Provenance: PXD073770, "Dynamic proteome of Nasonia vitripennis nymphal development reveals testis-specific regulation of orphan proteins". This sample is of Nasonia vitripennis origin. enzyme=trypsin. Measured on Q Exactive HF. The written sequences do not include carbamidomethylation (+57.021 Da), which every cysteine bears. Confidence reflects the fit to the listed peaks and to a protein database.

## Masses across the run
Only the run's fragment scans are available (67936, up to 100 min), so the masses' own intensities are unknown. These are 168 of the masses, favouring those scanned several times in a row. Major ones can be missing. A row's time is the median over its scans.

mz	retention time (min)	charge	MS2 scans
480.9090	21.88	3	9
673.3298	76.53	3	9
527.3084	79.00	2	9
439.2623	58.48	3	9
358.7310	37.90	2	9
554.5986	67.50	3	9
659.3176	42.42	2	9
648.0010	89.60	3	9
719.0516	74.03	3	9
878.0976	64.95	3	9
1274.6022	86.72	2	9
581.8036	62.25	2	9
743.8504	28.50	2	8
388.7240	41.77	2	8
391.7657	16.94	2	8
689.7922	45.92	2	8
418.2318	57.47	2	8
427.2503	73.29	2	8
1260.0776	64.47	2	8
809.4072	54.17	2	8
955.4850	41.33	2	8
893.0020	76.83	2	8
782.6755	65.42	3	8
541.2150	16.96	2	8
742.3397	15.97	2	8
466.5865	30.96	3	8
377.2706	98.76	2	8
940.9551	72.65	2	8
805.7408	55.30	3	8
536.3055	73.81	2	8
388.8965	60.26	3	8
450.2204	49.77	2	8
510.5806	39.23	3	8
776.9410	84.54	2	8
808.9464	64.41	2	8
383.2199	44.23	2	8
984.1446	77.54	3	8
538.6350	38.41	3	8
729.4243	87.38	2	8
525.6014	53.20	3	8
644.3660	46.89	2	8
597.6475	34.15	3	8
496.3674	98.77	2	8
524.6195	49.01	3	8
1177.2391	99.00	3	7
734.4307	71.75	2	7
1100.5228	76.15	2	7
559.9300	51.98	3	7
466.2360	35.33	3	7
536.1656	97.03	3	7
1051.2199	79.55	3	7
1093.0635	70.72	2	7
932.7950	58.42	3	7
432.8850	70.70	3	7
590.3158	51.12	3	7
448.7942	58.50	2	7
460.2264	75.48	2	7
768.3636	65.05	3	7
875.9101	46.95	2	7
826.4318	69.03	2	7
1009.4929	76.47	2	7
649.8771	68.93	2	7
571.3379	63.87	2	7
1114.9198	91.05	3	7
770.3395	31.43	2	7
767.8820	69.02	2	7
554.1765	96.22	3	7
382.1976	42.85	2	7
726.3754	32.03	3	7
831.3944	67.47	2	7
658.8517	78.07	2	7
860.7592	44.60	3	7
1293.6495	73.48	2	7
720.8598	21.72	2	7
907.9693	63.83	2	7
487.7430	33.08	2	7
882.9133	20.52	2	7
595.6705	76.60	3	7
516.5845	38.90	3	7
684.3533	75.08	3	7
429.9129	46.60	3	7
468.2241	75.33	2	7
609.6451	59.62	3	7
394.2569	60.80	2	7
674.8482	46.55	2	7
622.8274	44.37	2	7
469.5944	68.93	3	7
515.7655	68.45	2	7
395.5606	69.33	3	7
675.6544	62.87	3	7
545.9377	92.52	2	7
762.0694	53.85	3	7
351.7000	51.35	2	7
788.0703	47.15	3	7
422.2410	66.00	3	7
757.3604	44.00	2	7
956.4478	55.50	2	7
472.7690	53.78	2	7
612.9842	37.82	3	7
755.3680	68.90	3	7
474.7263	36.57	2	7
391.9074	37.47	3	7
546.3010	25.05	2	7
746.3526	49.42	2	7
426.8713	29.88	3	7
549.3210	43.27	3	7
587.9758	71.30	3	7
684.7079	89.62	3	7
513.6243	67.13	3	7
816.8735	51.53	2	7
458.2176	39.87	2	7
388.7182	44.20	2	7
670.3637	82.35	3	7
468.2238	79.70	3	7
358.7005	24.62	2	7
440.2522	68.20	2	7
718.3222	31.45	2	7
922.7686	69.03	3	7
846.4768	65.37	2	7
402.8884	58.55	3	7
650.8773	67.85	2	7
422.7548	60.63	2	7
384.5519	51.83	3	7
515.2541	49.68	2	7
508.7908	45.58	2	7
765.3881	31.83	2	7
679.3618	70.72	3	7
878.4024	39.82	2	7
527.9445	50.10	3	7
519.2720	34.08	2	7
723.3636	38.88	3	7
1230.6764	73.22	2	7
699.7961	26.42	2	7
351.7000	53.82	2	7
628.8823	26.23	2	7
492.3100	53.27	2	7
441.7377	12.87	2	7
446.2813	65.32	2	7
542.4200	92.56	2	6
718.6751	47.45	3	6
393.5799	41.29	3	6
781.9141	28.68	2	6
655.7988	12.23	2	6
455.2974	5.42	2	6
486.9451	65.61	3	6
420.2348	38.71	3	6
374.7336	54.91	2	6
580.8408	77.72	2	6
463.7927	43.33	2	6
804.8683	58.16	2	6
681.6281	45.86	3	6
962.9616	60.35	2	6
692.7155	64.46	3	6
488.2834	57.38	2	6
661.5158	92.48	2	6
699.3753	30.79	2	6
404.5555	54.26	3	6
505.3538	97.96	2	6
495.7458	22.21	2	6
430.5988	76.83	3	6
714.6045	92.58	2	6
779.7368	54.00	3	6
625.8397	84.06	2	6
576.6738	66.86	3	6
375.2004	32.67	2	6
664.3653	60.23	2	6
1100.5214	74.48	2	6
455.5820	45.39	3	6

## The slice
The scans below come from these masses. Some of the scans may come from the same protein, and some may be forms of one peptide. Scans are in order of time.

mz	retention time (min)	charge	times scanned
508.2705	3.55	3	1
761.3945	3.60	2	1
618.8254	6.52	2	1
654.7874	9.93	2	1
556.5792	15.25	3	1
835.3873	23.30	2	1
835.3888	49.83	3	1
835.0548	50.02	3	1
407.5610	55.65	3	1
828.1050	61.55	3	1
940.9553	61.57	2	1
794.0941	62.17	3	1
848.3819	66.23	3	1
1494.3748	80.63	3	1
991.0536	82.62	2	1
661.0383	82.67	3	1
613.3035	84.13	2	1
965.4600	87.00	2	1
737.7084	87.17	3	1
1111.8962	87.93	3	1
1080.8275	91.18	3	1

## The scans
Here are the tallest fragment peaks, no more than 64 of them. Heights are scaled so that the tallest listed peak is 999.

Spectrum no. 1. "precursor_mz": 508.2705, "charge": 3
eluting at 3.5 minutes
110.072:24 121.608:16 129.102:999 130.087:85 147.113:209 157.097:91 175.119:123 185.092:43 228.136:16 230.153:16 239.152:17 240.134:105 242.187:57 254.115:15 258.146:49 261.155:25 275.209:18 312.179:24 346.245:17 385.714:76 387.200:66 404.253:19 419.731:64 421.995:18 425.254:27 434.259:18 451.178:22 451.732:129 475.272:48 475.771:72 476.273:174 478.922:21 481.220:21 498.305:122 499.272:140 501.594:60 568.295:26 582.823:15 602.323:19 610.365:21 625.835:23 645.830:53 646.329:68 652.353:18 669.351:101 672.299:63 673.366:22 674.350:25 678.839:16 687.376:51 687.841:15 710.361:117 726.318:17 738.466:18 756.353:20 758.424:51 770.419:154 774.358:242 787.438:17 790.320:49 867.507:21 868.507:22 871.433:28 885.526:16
Marked peaks: y7 770.419, b9-H2O^2 451.732, y1 175.119, y12^2 669.351, a2 157.097, y7^2 385.714, y3 387.200, b2 185.092, int QKPA 425.254, b11^2 568.295, H immonium 110.072, y11^2 625.835, y6 673.366, y13^3 478.922, y5 602.323, b3-H2O 254.115
Likeliest peptide: SPSSHQKPASKPDR with an M+1 precursor, 0.90
Protein: VWFA domain-containing protein (A0A7M7M2S5)

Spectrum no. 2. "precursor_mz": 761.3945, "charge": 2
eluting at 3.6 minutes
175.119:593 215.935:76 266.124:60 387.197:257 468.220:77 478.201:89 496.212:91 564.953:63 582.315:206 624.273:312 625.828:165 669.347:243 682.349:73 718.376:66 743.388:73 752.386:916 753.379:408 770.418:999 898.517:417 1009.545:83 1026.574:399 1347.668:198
Marked peaks: y7 770.418, parent-H2O^2 752.386, y1 175.119, y8 898.517, y7-NH3 753.379, y9 1026.574, b6 624.273, y3 387.197, y12^2 669.347, y10^2 582.315, b13 1347.668, y11^2 625.828, b5 496.212, b5-H2O 478.201, y9-NH3 1009.545, a5 468.220, int HQ 266.124
Likeliest peptide: SPSSHQKPASKPDR, 0.99
Protein: VWFA domain-containing protein (A0A7M7M2S5)

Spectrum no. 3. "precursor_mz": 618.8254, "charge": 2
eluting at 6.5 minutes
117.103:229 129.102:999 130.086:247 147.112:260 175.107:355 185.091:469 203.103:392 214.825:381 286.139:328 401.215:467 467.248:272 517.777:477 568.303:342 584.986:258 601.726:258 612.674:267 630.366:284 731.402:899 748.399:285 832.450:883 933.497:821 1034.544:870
Marked peaks: y6 731.402, y7 832.450, y9 1034.544, b9 933.497, y9^2 517.777, b2-H2O 185.091, y3 401.215, b2 203.103, a2 175.107, y10^2 568.303, b3-H2O 286.139, y5 630.366, b9^2 467.248
Likeliest peptide: TTTTTTTKPER, 0.99
Protein: Poly(A)-specific ribonuclease RNA-binding domain-containing protein (100123255, A0A7M7QH52)

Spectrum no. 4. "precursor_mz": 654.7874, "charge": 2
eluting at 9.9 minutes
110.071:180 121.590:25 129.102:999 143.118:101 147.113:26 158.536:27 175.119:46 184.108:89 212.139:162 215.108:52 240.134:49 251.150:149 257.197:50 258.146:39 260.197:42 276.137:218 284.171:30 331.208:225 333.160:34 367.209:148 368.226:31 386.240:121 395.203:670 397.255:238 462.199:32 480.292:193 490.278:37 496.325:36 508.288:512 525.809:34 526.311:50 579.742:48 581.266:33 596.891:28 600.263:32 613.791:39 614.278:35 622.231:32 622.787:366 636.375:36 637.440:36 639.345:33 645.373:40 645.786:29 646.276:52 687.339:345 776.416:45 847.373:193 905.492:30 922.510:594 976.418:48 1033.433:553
Marked peaks: y10 1033.433, parent-CH4SO^2 622.787, y7 687.339, y3 331.208, b2 276.137, y8 847.373, b2-CH4SO 212.139, parent-NH3^2 646.276, y9 976.418, y1 175.119, b3 333.160, y11^2 581.266, b5 622.231, b4 462.199, parent-H2O^2 645.786
Likeliest peptide: M(ox)KGECPGSDGVR, 0.99
Protein: Kazal-like domain-containing protein (100119245, A0A7M7G2M4)

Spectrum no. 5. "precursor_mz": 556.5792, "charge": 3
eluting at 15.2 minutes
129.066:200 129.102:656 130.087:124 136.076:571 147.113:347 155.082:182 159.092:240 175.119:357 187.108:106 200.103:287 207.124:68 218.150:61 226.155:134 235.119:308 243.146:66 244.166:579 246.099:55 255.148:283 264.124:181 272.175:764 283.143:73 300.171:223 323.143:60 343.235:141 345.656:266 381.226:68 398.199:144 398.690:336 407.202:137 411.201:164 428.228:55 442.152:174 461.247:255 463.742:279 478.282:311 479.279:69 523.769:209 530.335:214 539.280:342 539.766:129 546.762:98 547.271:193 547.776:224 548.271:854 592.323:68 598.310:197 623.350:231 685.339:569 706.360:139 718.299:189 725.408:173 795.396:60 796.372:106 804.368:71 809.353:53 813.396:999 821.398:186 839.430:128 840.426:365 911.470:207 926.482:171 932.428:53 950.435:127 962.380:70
Marked peaks: y1-H2O 129.102, y2 244.166, Y immonium 136.076, y1 147.113, y4 478.282, y4-NH3 461.247, b6 718.299, y7 821.398, b4 442.152, y7^2 411.201, y6 706.360, y2-H2O 226.155, y8 950.435, y1-NH3 130.087, y7-NH3 804.368, b8 962.380, y5 592.323, y3 381.226, y8-H2O 932.428
Likeliest peptide: GSHCLYEDNNPHPK, 0.99
Protein: Leishmanolysin-like peptidase (A0A7M7IQW9)

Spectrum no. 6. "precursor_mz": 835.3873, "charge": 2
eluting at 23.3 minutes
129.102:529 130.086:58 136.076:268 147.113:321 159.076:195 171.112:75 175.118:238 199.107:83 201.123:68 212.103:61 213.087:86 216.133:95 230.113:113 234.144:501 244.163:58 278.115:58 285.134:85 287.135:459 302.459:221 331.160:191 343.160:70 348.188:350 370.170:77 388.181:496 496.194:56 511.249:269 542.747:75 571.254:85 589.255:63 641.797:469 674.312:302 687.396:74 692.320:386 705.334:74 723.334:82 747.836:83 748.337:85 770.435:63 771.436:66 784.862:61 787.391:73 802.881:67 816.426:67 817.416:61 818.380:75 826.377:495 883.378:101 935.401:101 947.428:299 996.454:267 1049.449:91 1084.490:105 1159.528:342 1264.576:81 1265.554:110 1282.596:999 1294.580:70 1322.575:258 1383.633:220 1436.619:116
Marked peaks: y10 1282.596, y1-H2O 129.102, y2 234.144, b4 388.181, parent-H2O^2 826.377, y10^2 641.797, b3 287.135, y11^2 692.320, y3 348.188, b10 1159.528, y1 147.113, y5 674.312, y7 947.428, y4 511.249, Y immonium 136.076, b9 996.454, b11 1322.575, y11 1383.633, b2 159.076, y3-NH3 331.160, b12 1436.619, int QT 230.113, y10-NH3 1265.554, y8 1084.490, b8 883.378, y2-H2O 216.133, b10-H2O^2 571.254, y12-NH3^2 iso1 748.337, int TP 199.107, y12-NH3^2 747.836, b7 723.334, y10-H2O 1264.576, b4-H2O 370.170, y8^2 542.747, int TP-CO 171.112, b7-H2O 705.334, y6 787.391, a11 1294.580, int QT-H2O 212.103, y13^2 784.862, int YN 278.115, y1-NH3 130.086, int PTHC 496.194
Likeliest peptide: TGQTPTHCIYYNSK, 0.99
Protein: Glycine N-methyltransferase (A0A7M6UCS4)

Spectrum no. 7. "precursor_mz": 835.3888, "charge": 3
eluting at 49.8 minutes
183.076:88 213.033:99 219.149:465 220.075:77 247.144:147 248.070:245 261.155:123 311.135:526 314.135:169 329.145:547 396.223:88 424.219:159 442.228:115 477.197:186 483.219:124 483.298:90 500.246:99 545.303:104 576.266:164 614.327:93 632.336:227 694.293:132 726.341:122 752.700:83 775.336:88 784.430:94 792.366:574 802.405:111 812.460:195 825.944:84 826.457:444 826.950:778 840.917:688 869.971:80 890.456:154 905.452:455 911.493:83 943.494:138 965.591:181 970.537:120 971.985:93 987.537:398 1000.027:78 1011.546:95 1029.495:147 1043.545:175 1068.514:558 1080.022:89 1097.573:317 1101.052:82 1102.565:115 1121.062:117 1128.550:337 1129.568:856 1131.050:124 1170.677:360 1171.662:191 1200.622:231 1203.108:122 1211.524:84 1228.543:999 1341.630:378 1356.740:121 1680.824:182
Marked peaks: y15^2 840.917, y9 987.537, y20^2 1128.550, b2 248.070, y15 1680.824, y16^2 890.456, y18^2 1029.495, y10 1102.565, y17^2 971.985, y19^2 1080.022, y20^3 752.700, a2 220.075
Likeliest peptide: SCPTDYVPICAHDPANASFKPR with an M+1 precursor, 0.90
Protein: Kazal-like domain-containing protein (100119245, A0A7M7G2M4)

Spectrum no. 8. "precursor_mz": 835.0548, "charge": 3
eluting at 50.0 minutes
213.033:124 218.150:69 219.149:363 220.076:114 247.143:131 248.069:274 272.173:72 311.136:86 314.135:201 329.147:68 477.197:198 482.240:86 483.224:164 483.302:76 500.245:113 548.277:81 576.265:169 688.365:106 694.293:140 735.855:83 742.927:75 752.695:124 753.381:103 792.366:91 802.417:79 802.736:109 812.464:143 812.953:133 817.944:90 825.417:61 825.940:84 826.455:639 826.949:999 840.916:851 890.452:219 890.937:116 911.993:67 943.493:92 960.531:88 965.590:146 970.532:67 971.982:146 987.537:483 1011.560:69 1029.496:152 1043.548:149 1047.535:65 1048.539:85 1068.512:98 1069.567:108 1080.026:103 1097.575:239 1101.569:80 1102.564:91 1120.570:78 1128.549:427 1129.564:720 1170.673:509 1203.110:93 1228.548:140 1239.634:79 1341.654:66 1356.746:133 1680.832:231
Marked peaks: y15^2 840.916, y9 987.537, y20^2 1128.549, b2 248.069, y15 1680.832, y16^2 890.452, int PTD 314.135, int PTDY 477.197, int PTDYV 576.265, y18^2 1029.496, y17^2 971.982, int PICAHD 694.293, a2 220.076, y19^2 1080.026, y10 1102.564, y13^2 735.855, y7-NH3 802.417, y11 1239.634, y2 272.173
Likeliest peptide: SCPTDYVPICAHDPANASFKPR, 0.99
Protein: Kazal-like domain-containing protein (100119245, A0A7M7G2M4)

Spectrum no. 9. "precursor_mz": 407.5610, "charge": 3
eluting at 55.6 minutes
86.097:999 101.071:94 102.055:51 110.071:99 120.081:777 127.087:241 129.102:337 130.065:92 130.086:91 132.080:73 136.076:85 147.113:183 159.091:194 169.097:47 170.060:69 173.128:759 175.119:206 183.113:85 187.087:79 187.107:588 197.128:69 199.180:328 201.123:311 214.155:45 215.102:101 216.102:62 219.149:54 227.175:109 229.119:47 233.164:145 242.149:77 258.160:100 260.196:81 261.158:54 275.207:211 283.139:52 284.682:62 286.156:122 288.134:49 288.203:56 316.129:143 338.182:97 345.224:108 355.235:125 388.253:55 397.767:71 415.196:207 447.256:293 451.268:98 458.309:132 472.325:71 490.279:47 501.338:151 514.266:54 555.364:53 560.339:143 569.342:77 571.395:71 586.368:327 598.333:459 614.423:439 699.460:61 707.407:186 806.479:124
Marked peaks: L/I immonium 86.097, F immonium 120.081, y3-NH3^2 187.107, y1-H2O 129.102, y4 447.256, y2 275.207, b3 415.196, W immonium 159.091, y6 707.407, y1 147.113, y5 560.339, y7 806.479, b2 286.156, a2 258.160, y1-NH3 130.086, b4 514.266, E immonium 102.055
Likeliest peptide: VWEVFIGDKK, 0.99
Protein: Glycine N-methyltransferase (A0A7M6UCS4)

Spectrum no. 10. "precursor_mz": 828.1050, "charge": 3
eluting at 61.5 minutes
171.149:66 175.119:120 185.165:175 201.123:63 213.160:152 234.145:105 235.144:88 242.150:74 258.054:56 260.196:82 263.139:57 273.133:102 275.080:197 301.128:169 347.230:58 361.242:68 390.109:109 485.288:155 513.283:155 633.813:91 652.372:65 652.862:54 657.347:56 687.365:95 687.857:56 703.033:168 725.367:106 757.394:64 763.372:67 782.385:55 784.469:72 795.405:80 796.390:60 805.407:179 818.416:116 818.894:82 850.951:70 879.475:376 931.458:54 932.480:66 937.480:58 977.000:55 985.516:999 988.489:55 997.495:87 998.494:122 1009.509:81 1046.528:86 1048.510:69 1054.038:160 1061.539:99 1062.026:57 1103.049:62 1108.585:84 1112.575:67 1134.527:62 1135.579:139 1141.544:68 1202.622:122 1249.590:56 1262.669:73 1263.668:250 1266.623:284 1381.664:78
Marked peaks: no assignments
Likeliest peptide: unassigned

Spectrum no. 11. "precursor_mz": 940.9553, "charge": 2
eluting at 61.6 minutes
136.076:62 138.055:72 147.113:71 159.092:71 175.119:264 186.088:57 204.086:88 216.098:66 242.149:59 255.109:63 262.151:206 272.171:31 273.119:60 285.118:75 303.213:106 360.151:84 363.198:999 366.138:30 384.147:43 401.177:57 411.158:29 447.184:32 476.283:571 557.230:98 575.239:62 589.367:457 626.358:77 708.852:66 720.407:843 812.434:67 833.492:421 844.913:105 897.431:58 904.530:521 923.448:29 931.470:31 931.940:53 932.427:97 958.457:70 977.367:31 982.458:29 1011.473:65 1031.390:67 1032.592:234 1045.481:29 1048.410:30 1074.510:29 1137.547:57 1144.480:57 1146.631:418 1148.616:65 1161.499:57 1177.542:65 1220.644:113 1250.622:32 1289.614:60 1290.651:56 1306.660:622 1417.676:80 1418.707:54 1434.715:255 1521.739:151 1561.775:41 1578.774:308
Marked peaks: y3 363.198, y6 720.407, y11 1306.660, y4 476.283, y8 904.530, y5 589.367, y7 833.492, y10 1146.631, y14 1578.774, y1 175.119, y12 1434.715, y9 1032.592, y2 262.151, y13 1521.739, y15-H2O^2 844.913, b6-H2O 557.230, b4 360.151, b3-H2O 285.118, b10-NH3 1031.390, y12-H2O^2 708.852, int SQ 216.098, int SQG-H2O 255.109, b6 575.239, int SQG 273.119, y16^2 897.431, b11 1161.499, int QGSQ 401.177, int QG 186.088, parent-H2O^2 931.940, b5 447.184, b9 977.367, b10 1048.410
Likeliest peptide: SSQGSQCNQAIMLITSR, 0.99
Protein: VWFA domain-containing protein (A0A7M7M2S5)

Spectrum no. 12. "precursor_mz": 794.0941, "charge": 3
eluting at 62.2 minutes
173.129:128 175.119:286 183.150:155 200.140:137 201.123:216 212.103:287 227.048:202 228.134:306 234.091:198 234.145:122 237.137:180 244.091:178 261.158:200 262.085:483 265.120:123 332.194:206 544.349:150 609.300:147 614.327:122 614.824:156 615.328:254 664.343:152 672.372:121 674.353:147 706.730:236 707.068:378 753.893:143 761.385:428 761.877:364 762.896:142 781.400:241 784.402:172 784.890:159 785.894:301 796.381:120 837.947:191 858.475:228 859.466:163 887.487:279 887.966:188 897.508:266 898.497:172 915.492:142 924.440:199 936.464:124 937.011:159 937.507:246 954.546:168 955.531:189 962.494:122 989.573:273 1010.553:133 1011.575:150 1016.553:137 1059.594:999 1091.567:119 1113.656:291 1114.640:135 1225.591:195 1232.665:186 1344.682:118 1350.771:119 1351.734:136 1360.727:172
Marked peaks: b14^2 761.385, y1 175.119, y12^2 iso1 615.328, b8-H2O 937.507, b7 858.475, b8 955.531, y12^2 614.824, y13^2 664.343, b6 672.372
Likeliest peptide: RFPAISWPPVDASPSQSGKPVR with an M+1 precursor, 0.50; else something else, 0.50
Protein: VWFA domain-containing protein (A0A7M7M2S5), if the peptide is right

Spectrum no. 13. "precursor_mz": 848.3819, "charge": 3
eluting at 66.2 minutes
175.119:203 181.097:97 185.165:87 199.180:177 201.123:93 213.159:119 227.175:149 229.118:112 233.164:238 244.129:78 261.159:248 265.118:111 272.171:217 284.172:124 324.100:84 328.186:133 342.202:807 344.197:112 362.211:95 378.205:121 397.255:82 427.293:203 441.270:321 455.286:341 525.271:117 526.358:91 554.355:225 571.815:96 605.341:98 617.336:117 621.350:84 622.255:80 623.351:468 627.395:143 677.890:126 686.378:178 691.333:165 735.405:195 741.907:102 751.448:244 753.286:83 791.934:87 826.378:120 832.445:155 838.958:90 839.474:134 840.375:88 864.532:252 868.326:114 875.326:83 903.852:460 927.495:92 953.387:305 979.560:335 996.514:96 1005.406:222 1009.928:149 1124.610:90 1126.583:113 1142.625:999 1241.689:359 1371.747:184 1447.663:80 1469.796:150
Marked peaks: y16^2 903.852, y17^2 953.387, b2 261.159, a2 233.164, y18^2 1009.928, b4 525.271, y7 868.326, b3-H2O 344.197, b3 362.211, y5 622.255, y2-NH3 244.129
Likeliest peptide: IFTYLVGGDDSQELHDMSCNNK, 0.90
Protein: VWFA domain-containing protein (A0A7M7M2S5)

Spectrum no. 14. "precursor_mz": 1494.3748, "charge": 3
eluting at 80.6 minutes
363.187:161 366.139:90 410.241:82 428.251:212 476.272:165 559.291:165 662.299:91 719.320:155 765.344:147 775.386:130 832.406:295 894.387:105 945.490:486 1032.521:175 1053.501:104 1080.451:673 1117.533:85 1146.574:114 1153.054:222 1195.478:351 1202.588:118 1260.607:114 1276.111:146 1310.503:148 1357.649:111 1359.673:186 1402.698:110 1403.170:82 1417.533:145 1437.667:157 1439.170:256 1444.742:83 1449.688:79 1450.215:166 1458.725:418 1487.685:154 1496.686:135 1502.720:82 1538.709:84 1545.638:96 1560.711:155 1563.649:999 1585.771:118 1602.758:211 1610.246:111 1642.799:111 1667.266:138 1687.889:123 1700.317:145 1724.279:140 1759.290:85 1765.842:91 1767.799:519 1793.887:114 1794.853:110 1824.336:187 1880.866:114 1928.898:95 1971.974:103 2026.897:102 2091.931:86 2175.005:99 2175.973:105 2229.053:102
Marked peaks: no assignments
Likeliest peptide: unknown

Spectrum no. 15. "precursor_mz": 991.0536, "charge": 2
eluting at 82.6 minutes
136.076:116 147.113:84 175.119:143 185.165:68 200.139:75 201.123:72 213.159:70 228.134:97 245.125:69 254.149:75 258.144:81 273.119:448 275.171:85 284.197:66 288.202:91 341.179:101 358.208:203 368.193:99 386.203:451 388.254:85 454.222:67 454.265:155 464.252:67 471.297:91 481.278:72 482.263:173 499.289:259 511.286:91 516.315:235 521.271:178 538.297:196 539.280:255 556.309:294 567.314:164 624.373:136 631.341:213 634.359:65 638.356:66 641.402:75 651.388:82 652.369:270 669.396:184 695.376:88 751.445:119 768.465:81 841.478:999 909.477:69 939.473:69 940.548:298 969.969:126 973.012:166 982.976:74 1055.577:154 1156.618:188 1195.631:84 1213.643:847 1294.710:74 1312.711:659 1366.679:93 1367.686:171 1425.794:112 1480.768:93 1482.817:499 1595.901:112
Marked peaks: y7 841.478, y11 1213.643, y12 1312.711, y14 1482.817, b4 386.203, b3 273.119, y8 940.548, b6 556.309, b7-NH3 652.369, b5 499.289, b6-NH3 539.280, y4 516.315, y5 631.341, a4 358.208, b6-H2O 538.297, y10 1156.618, b7 669.396, b5-NH3 482.263, int PIDQI 567.314, y9 1055.577, y15 1595.901, y13 1425.794, b4-H2O 368.193, int NL 228.134, int PIDQIQ 695.376, y2 275.171, y3 388.254, y11-H2O 1195.631, y1 147.113, b7-H2O 651.388, y2-NH3 258.144, b8 768.465, int NL-CO 200.139, a7 641.402, y12-H2O 1294.710, b5-H2O 481.278, int IV 213.159, a3 245.125, int IV-CO 185.165, int LLG 284.197
Likeliest peptide: SANLLGIVGTDVPIDQIQK, 0.99
Protein: VWFA domain-containing protein (A0A7M7M2S5)

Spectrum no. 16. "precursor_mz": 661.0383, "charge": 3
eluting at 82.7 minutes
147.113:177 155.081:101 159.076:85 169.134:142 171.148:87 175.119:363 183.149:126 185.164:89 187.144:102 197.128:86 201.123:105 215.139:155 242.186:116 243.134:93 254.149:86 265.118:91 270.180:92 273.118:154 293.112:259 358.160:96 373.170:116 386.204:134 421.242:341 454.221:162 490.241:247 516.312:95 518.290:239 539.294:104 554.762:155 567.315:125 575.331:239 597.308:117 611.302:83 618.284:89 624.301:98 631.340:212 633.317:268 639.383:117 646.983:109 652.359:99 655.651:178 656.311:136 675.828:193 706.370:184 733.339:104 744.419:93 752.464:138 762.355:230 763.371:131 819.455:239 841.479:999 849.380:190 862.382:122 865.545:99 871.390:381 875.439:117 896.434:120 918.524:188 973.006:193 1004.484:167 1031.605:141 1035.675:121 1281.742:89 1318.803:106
The same neutral mass as scan 15, in a different charge state and at about the same time. The peaks in common include scan 15's b3, b4, y1, y4, y5 and y7.
Marked peaks: y7 841.479, y7^2 421.242, y5 631.340, y1 147.113, b3 273.118, b4 386.204, int PIDQI 567.315, int VGTD 373.170, b7-NH3 652.359, y4 516.312, y6 744.419, int GIV 270.180, b2 159.076
Likeliest peptide: SANLLGIVGTDVPIDQIQK, 0.90
Protein: VWFA domain-containing protein (A0A7M7M2S5)

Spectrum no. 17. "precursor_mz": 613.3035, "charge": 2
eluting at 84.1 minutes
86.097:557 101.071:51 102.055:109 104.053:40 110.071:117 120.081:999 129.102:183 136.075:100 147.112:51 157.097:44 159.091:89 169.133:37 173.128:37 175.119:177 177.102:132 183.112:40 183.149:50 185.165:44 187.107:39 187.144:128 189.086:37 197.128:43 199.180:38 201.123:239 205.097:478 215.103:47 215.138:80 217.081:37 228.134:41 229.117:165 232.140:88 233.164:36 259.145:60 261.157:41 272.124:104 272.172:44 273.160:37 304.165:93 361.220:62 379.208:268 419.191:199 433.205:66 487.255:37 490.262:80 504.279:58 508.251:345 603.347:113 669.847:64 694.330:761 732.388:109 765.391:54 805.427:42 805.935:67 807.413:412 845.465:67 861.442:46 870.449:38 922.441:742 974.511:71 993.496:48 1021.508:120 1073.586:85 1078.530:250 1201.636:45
Marked peaks: F immonium 120.081, y5 694.330, y7 922.441, L/I immonium 86.097, b2 205.097, y6 807.413, y4 508.251, y3 379.208, y9 1078.530, int DL-CO 201.123, b4 419.191, int GV-CO 129.102, y1 175.119, int DL 229.117, a2 177.102, y8 1021.508, E immonium 102.055, int GVD 272.124, b3 304.165, W immonium 159.091, y2 232.140, int VD 215.103, int GV 157.097, int VD-CO 187.107
Likeliest peptide: FGVDLWEFGR, 0.99
Protein: VWFA domain-containing protein (A0A7M7M2S5)

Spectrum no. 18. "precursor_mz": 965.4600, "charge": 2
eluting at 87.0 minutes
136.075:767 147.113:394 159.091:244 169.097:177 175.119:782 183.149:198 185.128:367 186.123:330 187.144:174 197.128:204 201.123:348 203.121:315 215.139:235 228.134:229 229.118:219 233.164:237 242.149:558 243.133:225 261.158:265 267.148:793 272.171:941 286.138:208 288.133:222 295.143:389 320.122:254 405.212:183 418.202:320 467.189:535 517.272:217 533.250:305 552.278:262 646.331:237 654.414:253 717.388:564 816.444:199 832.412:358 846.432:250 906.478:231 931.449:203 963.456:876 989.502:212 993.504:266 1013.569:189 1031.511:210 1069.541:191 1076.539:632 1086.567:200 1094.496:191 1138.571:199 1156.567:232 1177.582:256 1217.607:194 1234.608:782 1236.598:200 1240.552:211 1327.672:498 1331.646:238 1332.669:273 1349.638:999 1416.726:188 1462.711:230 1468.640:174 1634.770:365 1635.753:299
Marked peaks: y12 1349.638, y8 963.456, a2 267.148, y1 175.119, y11 1234.608, y9 1076.539, y6 717.388, b4 467.189, b2 295.143, y15 1634.770, y7 832.412, y3 418.202, y10 1177.582, int FGD 320.122, y13 1462.711, y4 517.272, int GDI 286.138
Likeliest peptide: FFGDIDGTIMDSLVQDR with an M+1 precursor, 0.99
Protein: VWFA domain-containing protein (A0A7M7M2S5)

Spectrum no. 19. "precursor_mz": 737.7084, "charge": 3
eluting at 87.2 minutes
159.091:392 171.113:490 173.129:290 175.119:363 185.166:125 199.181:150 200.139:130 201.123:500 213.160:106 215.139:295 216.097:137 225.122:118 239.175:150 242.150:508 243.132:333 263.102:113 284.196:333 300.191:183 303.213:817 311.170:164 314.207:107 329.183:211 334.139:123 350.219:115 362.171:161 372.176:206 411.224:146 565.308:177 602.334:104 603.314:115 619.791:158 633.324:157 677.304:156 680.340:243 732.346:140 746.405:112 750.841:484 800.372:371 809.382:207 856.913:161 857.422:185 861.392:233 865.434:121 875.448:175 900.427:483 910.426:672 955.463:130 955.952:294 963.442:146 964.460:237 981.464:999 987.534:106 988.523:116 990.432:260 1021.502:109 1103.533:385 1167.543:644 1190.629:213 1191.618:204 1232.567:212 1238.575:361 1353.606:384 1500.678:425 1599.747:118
Marked peaks: y8 981.464, y2 303.213, y7 910.426, y9 1167.543, int LQ 242.150, int SL 201.123, b2 171.113, y12^2 750.841, y15^2 900.427, y12 1500.678, W immonium 159.091, y11 1353.606, y13^2 800.372, y1 175.119, y10 1238.575, b3 284.196, y16-NH3^2 955.952, int SL-CO 173.129, y5 680.340, y16^2 964.460, int LQS 329.183, y6 809.382, y14^2 iso1 857.422, int SLV 300.191, y4 565.308, int LQS-H2O 311.170, int VFD 362.171, y14^2 856.913, y10^2 619.791, y11^2 677.304, y8-H2O 963.442, int QS 216.097, y16-H2O^2 955.463, int LV-CO 185.166, int FDA 334.139, y13 1599.747, int FD 263.102, int LV 213.160
Likeliest peptide: GLLQSLVFDAWATEDFDKR, 0.99
Protein: VWFA domain-containing protein (A0A7M7M2S5)

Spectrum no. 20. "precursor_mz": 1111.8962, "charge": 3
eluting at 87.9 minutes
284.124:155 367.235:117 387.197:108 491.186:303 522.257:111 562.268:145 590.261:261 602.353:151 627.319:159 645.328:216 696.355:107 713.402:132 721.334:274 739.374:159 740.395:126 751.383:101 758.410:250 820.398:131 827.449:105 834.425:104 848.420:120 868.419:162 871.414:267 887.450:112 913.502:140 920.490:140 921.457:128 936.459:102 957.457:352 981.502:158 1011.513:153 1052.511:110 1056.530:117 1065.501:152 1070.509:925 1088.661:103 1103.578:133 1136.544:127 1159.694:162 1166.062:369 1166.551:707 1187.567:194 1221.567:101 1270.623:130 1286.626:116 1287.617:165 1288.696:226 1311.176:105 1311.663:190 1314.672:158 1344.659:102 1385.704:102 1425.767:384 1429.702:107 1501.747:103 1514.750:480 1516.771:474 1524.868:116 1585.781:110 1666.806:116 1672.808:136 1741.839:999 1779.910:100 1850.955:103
Marked peaks: y9 1070.509, y10-NH3 1166.551, y13 1514.750, y27^2 1516.771, b3-H2O 284.124, y27^3 1011.513, y15 1672.808, y11 1270.623, y14 1585.781, y9-H2O 1052.511, y3 387.197, y23^2 1311.176
Likeliest peptide: DSVPSNLNQLLETLHSAPFSIPETENIPDR, 0.90
Protein: Poly(A)-specific ribonuclease RNA-binding domain-containing protein (100123255, A0A7M7QH52)

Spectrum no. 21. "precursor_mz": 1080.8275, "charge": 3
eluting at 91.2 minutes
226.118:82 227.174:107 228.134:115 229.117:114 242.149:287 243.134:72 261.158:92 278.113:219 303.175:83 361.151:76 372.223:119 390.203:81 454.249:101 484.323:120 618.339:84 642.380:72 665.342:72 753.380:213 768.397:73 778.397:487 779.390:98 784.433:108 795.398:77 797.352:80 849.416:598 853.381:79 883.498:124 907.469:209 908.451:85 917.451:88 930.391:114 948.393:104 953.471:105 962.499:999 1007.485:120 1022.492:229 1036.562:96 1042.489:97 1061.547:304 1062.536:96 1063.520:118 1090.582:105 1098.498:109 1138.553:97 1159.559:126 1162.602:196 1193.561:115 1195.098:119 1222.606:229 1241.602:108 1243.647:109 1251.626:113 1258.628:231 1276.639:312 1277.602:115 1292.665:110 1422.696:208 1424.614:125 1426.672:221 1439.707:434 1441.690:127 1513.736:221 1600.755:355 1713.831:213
Marked peaks: no assignments
Likeliest peptide: no peptide assigned

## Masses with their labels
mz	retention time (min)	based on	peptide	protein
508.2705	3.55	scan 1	SPSSHQKPASKPDR with an M+1 precursor	VWFA domain-containing protein (A0A7M7M2S5)
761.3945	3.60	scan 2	SPSSHQKPASKPDR	VWFA domain-containing protein (A0A7M7M2S5)
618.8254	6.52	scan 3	TTTTTTTKPER	Poly(A)-specific ribonuclease RNA-binding domain-containing protein (A0A7M7QH52)
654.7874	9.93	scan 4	M(ox)KGECPGSDGVR	Kazal-like domain-containing protein (A0A7M7G2M4)
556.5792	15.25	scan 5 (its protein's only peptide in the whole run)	GSHCLYEDNNPHPK	Leishmanolysin-like peptidase (A0A7M7IQW9) (rests on one peptide)
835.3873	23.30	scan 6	TGQTPTHCIYYNSK	Glycine N-methyltransferase (A0A7M6UCS4)
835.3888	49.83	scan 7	SCPTDYVPICAHDPANASFKPR with an M+1 precursor	Kazal-like domain-containing protein (A0A7M7G2M4)
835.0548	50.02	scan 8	SCPTDYVPICAHDPANASFKPR	Kazal-like domain-containing protein (A0A7M7G2M4)
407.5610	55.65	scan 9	VWEVFIGDKK	Glycine N-methyltransferase (A0A7M6UCS4)
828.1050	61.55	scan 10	not assigned	-
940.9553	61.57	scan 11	SSQGSQCNQAIMLITSR	VWFA domain-containing protein (A0A7M7M2S5)
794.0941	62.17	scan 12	RFPAISWPPVDASPSQSGKPVR with an M+1 precursor (only a guess)	VWFA domain-containing protein (A0A7M7M2S5), if the peptide is right
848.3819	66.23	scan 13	IFTYLVGGDDSQELHDMSCNNK	VWFA domain-containing protein (A0A7M7M2S5)
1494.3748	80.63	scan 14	not assigned	-
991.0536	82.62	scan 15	SANLLGIVGTDVPIDQIQK	VWFA domain-containing protein (A0A7M7M2S5)
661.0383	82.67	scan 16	SANLLGIVGTDVPIDQIQK	VWFA domain-containing protein (A0A7M7M2S5)
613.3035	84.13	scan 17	FGVDLWEFGR	VWFA domain-containing protein (A0A7M7M2S5)
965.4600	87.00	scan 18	FFGDIDGTIMDSLVQDR with an M+1 precursor	VWFA domain-containing protein (A0A7M7M2S5)
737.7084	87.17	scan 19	GLLQSLVFDAWATEDFDKR	VWFA domain-containing protein (A0A7M7M2S5)
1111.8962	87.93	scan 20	DSVPSNLNQLLETLHSAPFSIPETENIPDR	Poly(A)-specific ribonuclease RNA-binding domain-containing protein (A0A7M7QH52)
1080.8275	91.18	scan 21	not assigned	-

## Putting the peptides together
- Scans 1, 2, 11, 13, 15, 16, 17, 18 and 19: 7 peptides of VWFA domain-containing protein (A0A7M7M2S5). These scans cover residues 37-46, 352-368, 389-410, 486-504, 704-717, 725-743 and 922-938 of its 1195 residues. Scan 12 may belong here too.
- Scans 3 and 20: 2 peptides of Poly(A)-specific ribonuclease RNA-binding domain-containing protein (100123255, A0A7M7QH52). These scans cover residues 322-351 and 516-526 of its 780 residues.
- Scans 4, 7 and 8: 2 peptides of Kazal-like domain-containing protein (100119245, A0A7M7G2M4). These scans cover residues 59-80 and 103-114 of its 115 residues.
- Scans 6 and 9: 2 peptides of Glycine N-methyltransferase (A0A7M6UCS4). These scans cover residues 29-38 and 185-198 of its 294 residues.